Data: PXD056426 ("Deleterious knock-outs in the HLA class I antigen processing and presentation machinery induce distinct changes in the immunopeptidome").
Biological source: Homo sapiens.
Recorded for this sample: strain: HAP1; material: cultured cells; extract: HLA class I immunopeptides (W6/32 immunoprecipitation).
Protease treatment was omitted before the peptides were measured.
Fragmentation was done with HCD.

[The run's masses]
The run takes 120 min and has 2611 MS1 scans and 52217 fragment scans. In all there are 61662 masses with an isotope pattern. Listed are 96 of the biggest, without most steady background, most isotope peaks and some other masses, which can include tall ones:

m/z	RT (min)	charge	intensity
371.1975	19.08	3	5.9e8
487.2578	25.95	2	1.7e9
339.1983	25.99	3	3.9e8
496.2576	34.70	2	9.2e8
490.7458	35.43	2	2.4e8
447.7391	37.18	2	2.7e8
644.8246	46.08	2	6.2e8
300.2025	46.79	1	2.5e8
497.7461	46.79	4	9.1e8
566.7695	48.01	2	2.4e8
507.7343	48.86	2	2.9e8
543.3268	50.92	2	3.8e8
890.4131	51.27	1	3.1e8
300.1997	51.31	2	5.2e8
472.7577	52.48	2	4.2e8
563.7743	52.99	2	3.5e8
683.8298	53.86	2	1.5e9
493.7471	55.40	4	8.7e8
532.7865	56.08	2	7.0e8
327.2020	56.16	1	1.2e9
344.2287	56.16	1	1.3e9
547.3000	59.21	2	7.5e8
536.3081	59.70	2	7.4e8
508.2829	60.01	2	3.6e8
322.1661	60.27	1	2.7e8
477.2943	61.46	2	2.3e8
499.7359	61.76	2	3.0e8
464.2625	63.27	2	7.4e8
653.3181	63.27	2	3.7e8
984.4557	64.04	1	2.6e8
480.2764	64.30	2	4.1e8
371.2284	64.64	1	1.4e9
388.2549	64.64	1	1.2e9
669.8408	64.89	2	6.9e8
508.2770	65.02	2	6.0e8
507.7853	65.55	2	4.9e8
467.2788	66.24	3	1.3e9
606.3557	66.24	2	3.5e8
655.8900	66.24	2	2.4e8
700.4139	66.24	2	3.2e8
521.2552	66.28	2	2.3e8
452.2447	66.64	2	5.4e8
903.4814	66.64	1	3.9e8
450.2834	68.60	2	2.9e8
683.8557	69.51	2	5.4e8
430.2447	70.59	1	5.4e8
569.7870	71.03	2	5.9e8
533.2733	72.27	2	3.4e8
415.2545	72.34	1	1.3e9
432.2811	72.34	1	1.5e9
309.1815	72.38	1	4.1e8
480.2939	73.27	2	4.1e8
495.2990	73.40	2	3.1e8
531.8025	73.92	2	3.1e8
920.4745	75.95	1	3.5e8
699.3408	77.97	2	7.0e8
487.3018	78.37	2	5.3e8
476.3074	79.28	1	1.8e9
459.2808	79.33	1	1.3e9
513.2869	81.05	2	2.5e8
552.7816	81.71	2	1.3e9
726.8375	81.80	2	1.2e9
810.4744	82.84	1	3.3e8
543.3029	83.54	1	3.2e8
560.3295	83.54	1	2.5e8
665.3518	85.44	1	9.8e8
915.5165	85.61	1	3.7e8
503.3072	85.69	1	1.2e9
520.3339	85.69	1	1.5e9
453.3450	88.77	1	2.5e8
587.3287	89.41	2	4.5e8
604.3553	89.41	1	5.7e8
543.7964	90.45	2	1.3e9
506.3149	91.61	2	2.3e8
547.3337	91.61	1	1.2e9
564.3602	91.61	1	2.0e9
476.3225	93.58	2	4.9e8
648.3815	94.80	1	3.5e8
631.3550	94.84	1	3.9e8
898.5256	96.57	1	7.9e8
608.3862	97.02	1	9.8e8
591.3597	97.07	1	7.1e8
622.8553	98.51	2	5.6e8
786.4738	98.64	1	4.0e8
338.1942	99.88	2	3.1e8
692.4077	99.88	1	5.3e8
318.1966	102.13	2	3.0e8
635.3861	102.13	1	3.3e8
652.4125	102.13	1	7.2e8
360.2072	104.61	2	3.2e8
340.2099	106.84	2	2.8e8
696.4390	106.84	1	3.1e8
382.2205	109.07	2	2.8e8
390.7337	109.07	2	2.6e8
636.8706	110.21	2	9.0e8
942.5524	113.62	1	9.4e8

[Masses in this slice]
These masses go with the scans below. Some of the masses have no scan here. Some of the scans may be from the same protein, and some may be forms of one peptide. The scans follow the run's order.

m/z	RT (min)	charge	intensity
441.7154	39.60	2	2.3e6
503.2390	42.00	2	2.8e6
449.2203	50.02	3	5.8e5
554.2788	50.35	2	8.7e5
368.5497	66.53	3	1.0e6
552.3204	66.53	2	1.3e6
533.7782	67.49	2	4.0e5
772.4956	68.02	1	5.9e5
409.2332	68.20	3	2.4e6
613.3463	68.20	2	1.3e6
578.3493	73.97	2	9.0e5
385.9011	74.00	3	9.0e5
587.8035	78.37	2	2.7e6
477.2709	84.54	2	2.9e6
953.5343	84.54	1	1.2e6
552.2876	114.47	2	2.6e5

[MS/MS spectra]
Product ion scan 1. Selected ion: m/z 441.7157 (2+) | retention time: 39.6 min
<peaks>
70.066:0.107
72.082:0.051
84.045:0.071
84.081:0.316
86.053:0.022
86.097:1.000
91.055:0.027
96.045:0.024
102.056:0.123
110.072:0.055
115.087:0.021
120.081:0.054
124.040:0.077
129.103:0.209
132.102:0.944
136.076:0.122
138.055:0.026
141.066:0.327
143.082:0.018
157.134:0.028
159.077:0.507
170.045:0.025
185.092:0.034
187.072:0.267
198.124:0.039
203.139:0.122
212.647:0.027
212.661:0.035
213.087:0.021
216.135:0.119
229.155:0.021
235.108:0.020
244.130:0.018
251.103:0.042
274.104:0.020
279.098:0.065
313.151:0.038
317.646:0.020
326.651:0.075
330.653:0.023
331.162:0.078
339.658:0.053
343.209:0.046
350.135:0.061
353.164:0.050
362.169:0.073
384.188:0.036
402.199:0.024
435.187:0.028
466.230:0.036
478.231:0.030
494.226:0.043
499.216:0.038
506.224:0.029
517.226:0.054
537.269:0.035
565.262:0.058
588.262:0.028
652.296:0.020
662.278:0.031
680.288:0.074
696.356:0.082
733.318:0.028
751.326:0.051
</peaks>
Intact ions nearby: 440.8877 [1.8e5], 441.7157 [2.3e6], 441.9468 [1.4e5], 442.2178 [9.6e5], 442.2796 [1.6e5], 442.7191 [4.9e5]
Assigned peaks:
84.045: imm E-H2O
84.081: imm K-NH3
86.097: imm L/I
102.056: imm E
132.102: y1
136.076: imm Y
159.077: a2
187.072: b2
198.124: int. SK-H2O
203.139: y2
216.135: int. SK
235.108: int. YA
244.130: int. KD
251.103: int. DY-CO
274.104: b3
279.098: int. DY
313.151: int. SKD-H2O
331.162: int. SKD
350.135: int. DYA
384.188: b4-H2O
402.199: b4
478.231: int. KDYA
494.226: int. SKDY
499.216: b5-H2O
517.226: b5
652.296: a6
662.278: b6-H2O
680.288: b6
696.356: y6
733.318: b7-H2O
751.326: b7
Potential peptides:
* GESKDYAL [0.90]
From: Supervillin (SVIL, O95425)

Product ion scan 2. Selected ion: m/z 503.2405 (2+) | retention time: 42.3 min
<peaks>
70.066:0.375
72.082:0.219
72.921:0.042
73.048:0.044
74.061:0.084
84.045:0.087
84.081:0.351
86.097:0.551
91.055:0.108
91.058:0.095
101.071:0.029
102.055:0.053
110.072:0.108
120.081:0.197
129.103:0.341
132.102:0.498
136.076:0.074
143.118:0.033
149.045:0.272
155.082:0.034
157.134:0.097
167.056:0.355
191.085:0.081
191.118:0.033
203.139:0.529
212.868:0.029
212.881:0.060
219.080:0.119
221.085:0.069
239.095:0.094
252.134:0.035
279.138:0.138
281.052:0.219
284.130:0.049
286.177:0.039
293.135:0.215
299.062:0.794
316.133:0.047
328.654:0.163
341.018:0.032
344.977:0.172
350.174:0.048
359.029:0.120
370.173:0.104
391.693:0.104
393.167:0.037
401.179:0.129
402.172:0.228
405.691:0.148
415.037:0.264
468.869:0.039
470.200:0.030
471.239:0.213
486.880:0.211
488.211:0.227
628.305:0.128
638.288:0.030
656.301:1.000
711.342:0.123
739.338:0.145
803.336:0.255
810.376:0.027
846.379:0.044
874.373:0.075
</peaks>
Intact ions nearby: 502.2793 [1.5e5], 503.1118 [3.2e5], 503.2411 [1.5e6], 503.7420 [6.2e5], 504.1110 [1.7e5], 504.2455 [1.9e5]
Assigned peaks:
70.066: imm P
84.045: imm E-H2O
86.097: imm L/I
102.055: imm E
132.102: y1
191.085: int. AM[Oxidation]-CO
203.139: y2
219.080: int. AM[Oxidation]
284.130: b5-H2O++
286.177: y3-CH4SO
293.135: b5++
316.133: int. PAM[Oxidation]
328.654: b6++
350.174: y3
393.167: b7-H2O++
401.179: b3
402.172: b7++
470.200: b4-H2O
471.239: parent-CH4SO++
488.211: b4
628.305: a6
638.288: b6-H2O
656.301: b6
739.338: b7-CH4SO
803.336: b7
810.376: b8-CH4SO
846.379: a8
874.373: b8
Potential peptides:
* REDSPAM[Oxidation]AL [0.99]
From: Mediator of RNA polymerase II transcription subunit 14 (MED14, O60244)

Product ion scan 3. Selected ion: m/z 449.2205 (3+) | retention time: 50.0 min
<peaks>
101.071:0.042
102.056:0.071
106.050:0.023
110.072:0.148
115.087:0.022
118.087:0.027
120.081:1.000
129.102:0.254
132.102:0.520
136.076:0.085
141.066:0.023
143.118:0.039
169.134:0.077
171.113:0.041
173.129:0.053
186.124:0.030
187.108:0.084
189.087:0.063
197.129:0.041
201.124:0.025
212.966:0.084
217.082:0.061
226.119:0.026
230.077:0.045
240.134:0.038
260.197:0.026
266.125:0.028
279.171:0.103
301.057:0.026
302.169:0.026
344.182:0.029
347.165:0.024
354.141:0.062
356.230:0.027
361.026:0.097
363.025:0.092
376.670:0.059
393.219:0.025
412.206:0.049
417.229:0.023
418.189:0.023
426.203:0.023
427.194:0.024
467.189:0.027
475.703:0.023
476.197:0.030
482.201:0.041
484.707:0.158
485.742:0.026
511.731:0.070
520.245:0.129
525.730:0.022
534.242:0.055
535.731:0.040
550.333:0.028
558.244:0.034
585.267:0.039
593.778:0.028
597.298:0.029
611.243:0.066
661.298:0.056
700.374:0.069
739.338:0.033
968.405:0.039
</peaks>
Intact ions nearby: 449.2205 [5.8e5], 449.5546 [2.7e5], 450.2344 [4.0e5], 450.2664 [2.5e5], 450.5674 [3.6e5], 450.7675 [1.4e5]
Assigned peaks:
101.071: imm Q
102.056: imm E
110.072: imm H
120.081: imm F
132.102: y1
189.087: a2
217.082: b2
230.077: int. ND
266.125: int. HQ
279.171: y2
354.141: b3
418.189: b7-H2O++
427.194: b7++
475.703: b8-H2O++
476.197: b8-NH3++
482.201: b4
484.707: b8++
525.730: b9-NH3++
534.242: b9++
611.243: b5
739.338: b6
968.405: b8
Potential peptides:
* SEHQEKNDVFL [0.99]
From: Zinc finger protein 770 (ZNF770, Q6IQ21)

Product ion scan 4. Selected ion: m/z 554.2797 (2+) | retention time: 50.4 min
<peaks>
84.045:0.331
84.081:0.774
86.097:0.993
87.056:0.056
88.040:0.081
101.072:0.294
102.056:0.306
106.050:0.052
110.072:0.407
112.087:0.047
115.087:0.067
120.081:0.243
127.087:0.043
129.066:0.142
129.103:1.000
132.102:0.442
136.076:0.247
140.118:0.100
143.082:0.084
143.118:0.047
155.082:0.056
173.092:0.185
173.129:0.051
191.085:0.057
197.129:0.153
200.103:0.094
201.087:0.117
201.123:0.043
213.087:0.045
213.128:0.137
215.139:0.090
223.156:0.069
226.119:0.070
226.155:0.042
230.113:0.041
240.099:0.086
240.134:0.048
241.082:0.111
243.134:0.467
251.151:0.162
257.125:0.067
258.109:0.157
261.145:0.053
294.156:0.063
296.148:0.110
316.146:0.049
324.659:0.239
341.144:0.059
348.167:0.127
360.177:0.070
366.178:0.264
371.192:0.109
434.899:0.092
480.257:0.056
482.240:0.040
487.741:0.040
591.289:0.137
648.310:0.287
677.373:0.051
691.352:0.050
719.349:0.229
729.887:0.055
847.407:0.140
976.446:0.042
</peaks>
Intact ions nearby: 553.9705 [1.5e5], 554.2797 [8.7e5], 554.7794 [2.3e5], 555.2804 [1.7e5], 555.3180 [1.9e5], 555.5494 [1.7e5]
Assigned peaks:
84.045: imm E-H2O
86.097: imm L/I
88.040: imm D
101.072: imm Q
102.056: imm E
110.072: imm H
129.066: int. GA
132.102: y1
200.103: int. AQ
213.087: int. DP
223.156: a2
226.119: int. PQ
230.113: int. QE-CO
240.099: int. QE-H2O
243.134: y2-H2O
251.151: b2
257.125: int. QGA
258.109: int. QE
261.145: y2
296.148: b5++
316.146: b6-NH3++
324.659: b6++
341.144: int. DPQ
348.167: b3-H2O
360.177: b7++
366.178: b3
371.192: y3-H2O
482.240: int. PQGAQ
591.289: b5
648.310: b6
691.352: a7
719.349: b7
847.407: b8
976.446: b9
Potential peptides:
* HLDPQGAQEL [0.99]
From: Integrator complex subunit 4 (INTS4, Q96HW7)

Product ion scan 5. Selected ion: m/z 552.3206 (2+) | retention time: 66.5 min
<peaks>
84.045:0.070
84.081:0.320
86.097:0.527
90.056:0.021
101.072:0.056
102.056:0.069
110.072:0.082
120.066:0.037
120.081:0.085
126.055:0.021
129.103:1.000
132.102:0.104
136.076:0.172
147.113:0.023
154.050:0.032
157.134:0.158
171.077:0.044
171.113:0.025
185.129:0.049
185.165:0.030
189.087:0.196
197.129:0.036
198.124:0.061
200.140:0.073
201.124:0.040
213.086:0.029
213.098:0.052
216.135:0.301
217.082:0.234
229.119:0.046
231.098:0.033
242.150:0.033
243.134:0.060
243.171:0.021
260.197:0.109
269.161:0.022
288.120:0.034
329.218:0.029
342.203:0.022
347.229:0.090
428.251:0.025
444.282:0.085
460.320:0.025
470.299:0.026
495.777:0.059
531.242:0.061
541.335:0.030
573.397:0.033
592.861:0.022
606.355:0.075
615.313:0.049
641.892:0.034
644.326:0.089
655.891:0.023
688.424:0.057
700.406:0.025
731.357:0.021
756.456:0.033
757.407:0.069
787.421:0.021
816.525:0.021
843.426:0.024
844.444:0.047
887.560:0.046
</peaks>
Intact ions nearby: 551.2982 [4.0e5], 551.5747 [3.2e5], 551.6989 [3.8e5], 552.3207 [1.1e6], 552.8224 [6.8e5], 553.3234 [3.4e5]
Assigned peaks:
84.045: imm E-H2O
84.081: imm K-NH3
86.097: imm L/I
102.056: imm E
132.102: y1
189.087: a2
217.082: b2
243.171: y2-NH3
260.197: y2
288.120: b3
329.218: y3-H2O
342.203: int. DLI
347.229: y3
428.251: int. AKDL
444.282: y8++
470.299: int. KDLI
531.242: b5
573.397: y5
644.326: b6
688.424: y6
757.407: b7
816.525: y7
844.444: b8
887.560: y8
Potential peptides:
* SEAKDLISKL [0.99]
From: MAP kinase-interacting serine/threonine-protein kinase 1 (MKNK1, Q9BUB5)

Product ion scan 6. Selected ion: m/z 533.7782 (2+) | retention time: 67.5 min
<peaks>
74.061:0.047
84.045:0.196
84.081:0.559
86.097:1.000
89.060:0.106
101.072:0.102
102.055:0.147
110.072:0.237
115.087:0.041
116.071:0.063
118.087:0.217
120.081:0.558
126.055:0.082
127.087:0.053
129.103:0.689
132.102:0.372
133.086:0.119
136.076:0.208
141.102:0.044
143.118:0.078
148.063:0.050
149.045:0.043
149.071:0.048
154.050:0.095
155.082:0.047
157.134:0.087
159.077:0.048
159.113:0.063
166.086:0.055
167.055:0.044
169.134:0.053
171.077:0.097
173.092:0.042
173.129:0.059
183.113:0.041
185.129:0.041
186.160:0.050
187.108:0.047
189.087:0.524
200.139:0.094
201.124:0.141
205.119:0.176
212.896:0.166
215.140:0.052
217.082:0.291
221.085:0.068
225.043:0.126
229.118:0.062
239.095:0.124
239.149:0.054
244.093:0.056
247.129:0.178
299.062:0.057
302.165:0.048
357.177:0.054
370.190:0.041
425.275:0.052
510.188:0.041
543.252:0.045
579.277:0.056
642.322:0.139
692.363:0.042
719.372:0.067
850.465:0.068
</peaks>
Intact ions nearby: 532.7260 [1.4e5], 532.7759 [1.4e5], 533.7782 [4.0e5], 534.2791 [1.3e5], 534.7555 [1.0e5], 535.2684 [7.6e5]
Assigned peaks:
84.045: imm E-H2O
84.081: imm K-NH3
86.097: imm L/I
101.072: imm Q
102.055: imm E
132.102: y1
136.076: imm Y
189.087: a2
217.082: b2
229.118: y2-H2O
247.129: y2
357.177: y3-H2O
579.277: b5
692.363: b6
850.465: y7
Potential peptides:
* SEAKYLQDL [0.99]
From: HAUS augmin-like complex subunit 1 (HAUS1, Q96CS2)

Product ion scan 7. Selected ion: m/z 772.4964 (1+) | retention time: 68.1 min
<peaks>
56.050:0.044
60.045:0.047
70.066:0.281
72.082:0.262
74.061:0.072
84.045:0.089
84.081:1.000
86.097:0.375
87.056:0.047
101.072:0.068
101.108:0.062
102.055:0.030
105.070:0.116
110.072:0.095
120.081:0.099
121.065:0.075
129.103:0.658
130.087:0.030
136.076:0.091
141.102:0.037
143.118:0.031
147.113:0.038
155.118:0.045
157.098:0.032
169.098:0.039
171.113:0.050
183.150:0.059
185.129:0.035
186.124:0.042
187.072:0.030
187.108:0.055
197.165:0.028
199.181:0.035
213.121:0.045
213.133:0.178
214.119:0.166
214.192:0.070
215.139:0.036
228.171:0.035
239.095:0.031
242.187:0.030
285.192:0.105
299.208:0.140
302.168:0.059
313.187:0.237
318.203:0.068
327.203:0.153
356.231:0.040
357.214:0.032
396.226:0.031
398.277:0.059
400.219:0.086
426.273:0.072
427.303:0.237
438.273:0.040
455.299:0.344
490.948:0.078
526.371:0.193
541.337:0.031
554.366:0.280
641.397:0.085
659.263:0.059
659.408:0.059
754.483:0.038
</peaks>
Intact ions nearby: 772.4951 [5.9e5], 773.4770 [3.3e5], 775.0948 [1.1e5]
Assigned peaks:
60.045: imm S
72.082: imm V
84.081: imm K-NH3
86.097: imm L/I
101.108: a1
214.119: int. GGV
214.192: a2
242.187: b2
299.208: b3
313.187: int. GGVV
318.203: y3
327.203: int. LGGV
356.231: b4
427.303: a5
438.273: b5-NH3
455.299: b5
526.371: a6
554.366: b6
641.397: b7
754.483: parent-H2O
Potential peptides:
* KLGGVVSI [0.95]
From: Transformation/transcription domain-associated protein (TRRAP, Q9Y4A5)

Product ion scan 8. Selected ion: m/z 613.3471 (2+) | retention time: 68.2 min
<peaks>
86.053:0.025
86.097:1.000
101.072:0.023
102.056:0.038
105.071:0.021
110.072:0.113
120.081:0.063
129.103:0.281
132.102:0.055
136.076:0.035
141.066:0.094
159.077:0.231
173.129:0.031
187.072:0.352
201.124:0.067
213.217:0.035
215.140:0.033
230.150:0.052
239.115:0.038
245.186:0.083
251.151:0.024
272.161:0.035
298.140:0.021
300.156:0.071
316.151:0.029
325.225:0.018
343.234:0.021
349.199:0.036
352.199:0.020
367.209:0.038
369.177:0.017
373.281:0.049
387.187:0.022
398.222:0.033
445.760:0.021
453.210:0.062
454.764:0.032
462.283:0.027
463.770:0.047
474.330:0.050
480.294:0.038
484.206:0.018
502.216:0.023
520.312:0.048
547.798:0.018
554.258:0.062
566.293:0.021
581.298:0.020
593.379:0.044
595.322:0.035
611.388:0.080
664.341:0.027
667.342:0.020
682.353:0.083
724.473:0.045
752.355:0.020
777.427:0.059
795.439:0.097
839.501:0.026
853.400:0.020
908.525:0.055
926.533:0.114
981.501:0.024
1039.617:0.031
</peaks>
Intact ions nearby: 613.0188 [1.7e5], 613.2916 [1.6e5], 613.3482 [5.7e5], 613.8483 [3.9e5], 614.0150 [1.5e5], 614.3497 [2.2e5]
Assigned peaks:
86.097: imm L/I
102.056: imm E
110.072: imm H
132.102: y1
159.077: a2
173.129: int. IS-CO
187.072: b2
201.124: int. IS
230.150: int. TK
239.115: int. HT
245.186: y2
251.151: int. IH
272.161: a3
298.140: int. ISD-H2O
300.156: b3
316.151: int. ISD
325.225: int. TKL-H2O
343.234: int. TKL
349.199: int. HTK-H2O
352.199: int. IHT
367.209: int. HTK
369.177: b4-H2O
373.281: y3
387.187: b4
453.210: int. SDIH
454.764: y8-H2O++
463.770: y8++
474.330: y4
480.294: int. IHTK
484.206: b5-H2O
502.216: b5
520.312: y9++
547.798: b10++
593.379: y5-H2O
611.388: y5
724.473: y6
752.355: b7
839.501: y7
853.400: b8
908.525: y8-H2O
926.533: y8
981.501: b9
1039.617: y9
Potential peptides:
* GEISDIHTKLL [0.99]
From: Serine/threonine-protein kinase TBK1 (TBK1, Q9UHD2)

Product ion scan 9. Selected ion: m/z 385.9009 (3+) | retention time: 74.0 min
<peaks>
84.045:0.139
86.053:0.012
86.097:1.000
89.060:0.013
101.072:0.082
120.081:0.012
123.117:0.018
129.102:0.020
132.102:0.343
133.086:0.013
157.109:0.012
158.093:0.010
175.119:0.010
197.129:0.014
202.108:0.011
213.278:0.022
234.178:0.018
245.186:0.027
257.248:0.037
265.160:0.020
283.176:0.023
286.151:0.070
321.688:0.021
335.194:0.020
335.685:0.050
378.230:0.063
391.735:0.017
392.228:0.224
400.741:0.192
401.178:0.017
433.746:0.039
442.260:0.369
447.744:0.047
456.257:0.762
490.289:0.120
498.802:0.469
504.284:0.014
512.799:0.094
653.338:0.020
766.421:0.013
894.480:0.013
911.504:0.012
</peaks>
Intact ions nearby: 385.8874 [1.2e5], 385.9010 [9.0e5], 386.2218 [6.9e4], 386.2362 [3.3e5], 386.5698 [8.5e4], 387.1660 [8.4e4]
Assigned peaks:
84.045: imm E-H2O
86.097: imm L/I
101.072: imm Q
132.102: y1
245.186: y2
286.151: b2
335.685: b5++
392.228: b6++
447.744: b7-NH3++
456.257: b7++
504.284: b8-NH3++
512.799: b8++
653.338: b5-NH3
766.421: b6-NH3
894.480: b7-NH3
911.504: b7
Potential peptides:
* REERVLQLL [0.99]
From: Transformation/transcription domain-associated protein (TRRAP, Q9Y4A5)

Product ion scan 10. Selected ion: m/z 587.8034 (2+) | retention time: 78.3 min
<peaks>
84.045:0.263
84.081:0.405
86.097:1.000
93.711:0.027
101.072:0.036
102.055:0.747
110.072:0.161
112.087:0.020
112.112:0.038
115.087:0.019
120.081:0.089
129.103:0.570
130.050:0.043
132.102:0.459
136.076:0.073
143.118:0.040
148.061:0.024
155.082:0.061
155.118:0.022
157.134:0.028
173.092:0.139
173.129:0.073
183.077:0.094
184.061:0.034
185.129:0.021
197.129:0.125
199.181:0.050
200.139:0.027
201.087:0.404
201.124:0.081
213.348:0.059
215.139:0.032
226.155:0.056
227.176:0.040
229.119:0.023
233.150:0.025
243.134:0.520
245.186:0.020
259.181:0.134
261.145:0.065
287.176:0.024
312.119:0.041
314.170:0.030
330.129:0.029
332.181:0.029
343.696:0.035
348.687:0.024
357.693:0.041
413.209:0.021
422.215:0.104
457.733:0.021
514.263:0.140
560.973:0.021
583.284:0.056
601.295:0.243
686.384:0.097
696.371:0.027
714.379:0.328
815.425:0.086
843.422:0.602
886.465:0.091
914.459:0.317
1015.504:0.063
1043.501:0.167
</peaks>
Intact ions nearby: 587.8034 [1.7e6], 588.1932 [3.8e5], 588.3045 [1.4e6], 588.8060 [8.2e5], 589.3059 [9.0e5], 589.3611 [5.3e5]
Assigned peaks:
84.045: imm E-H2O
86.097: imm L/I
102.055: imm E
112.087: imm R-NH3
132.102: y1
173.092: int. EA-CO
173.129: int. SI-CO
183.077: int. EA-H2O
201.087: int. EA
201.124: int. SI
229.119: int. LD
243.134: y2-H2O
261.145: y2
312.119: int. EAE-H2O
314.170: y3-H2O
330.129: int. EAE
332.181: y3
348.687: b6-H2O++
357.693: b6++
413.209: b7-H2O++
422.215: b7++
457.733: b8++
514.263: b4
583.284: b5-H2O
601.295: b5
686.384: a6
696.371: b6-H2O
714.379: b6
815.425: a7
843.422: b7
886.465: a8
914.459: b8
1015.504: a9
1043.501: b9
Potential peptides:
* RELDSIEAEL [0.99]
From: HAUS augmin-like complex subunit 1 (HAUS1, Q96CS2)

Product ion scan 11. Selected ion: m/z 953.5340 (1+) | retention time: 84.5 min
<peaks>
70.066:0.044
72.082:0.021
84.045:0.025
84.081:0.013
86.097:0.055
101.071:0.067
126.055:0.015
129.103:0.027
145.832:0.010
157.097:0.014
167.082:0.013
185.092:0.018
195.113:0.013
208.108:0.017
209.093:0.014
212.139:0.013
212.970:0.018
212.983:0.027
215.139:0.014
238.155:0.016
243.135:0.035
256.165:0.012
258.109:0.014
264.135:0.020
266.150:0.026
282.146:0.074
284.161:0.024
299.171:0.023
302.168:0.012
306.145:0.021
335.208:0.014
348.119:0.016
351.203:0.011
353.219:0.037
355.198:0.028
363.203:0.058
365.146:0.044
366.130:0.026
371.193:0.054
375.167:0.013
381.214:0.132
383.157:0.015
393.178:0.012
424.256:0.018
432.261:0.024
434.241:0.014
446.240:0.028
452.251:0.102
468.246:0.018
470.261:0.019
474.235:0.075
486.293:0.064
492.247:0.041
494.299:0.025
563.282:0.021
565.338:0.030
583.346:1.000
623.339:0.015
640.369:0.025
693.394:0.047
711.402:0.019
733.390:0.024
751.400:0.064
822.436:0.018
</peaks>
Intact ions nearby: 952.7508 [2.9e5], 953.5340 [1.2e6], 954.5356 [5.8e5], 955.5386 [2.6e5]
Assigned peaks:
70.066: imm P
72.082: imm V
84.045: imm E-H2O
86.097: imm L/I
101.071: imm Q
157.097: int. PS-CO
167.082: int. PS-H2O
185.092: int. PS
195.113: int. PP
215.139: a2
243.135: b2
258.109: int. EQ
264.135: int. PPS-H2O
266.150: int. PSV-H2O
282.146: int. PPS
284.161: int. PSV
355.198: int. PSVA
371.193: b3
381.214: int. PPSV
452.251: int. PPSVA
468.246: b4
486.293: y5
565.338: y6-H2O
583.346: y6
693.394: y7-H2O
711.402: y7
733.390: b7-H2O
751.400: b7
822.436: b8
Potential peptides:
* LEQPPSVAL [0.99]
From: Nuclear factor of activated T-cells, cytoplasmic 1 (NFATC1, O95644)

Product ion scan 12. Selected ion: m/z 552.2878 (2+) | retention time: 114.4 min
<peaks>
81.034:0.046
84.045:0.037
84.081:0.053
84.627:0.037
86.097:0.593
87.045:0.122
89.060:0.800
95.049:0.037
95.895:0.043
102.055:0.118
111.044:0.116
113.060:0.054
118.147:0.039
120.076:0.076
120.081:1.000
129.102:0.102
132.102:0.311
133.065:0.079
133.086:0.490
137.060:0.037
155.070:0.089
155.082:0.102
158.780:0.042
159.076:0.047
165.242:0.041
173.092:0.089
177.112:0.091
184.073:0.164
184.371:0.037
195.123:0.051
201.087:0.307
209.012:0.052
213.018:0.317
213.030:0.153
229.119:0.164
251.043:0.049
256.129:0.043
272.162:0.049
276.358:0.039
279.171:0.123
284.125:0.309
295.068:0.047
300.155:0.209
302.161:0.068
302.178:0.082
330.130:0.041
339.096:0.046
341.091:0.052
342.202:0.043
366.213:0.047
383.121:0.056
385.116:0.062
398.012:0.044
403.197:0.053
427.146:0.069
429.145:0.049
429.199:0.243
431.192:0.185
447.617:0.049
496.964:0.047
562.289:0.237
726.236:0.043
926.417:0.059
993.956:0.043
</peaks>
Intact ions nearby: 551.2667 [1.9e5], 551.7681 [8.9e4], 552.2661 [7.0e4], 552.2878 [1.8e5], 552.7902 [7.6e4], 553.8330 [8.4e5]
Assigned peaks:
84.045: imm E-H2O
86.097: imm L/I
102.055: imm E
120.081: imm F
132.102: y1
173.092: a2
201.087: b2
272.162: a3
279.171: y2
284.125: int. PGE
300.155: b3
342.202: int. VEI
429.199: b4
431.192: int. PGEF
562.289: y5
Potential peptides:
* AEVEIPGEFL [0.99]
From: Transformation/transcription domain-associated protein (TRRAP, Q9Y4A5)

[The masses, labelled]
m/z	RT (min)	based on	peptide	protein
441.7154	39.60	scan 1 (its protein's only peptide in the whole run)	GESKDYAL	SVIL (rests on one peptide)
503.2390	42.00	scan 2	REDSPAM[Oxidation]AL	MED14
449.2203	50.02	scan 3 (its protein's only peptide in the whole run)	SEHQEKNDVFL	ZNF770 (rests on one peptide)
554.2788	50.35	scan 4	HLDPQGAQEL	INTS4
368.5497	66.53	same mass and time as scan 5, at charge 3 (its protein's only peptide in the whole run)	SEAKDLISKL	MKNK1 (rests on one peptide)
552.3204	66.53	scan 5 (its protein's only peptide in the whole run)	SEAKDLISKL	MKNK1 (rests on one peptide)
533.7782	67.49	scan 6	SEAKYLQDL	HAUS1
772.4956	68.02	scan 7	KLGGVVSI	TRRAP
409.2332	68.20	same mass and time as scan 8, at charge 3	GEISDIHTKLL	TBK1
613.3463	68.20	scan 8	GEISDIHTKLL	TBK1
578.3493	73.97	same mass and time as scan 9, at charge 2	REERVLQLL	TRRAP
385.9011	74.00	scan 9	REERVLQLL	TRRAP
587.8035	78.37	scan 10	RELDSIEAEL	HAUS1
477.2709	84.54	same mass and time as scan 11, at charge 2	LEQPPSVAL	NFATC1
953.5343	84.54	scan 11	LEQPPSVAL	NFATC1
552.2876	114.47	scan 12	AEVEIPGEFL	TRRAP

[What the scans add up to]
- Scans 6 and 10: 2 peptides of HAUS augmin-like complex subunit 1 (HAUS1, Q96CS2). These scans cover residues 67-75 and 260-269 of its 278 residues.
- Scans 7, 9 and 12: 3 peptides of Transformation/transcription domain-associated protein (TRRAP, Q9Y4A5). These scans cover residues 1157-1164, 3476-3485 and 3541-3549 of its 3859 residues.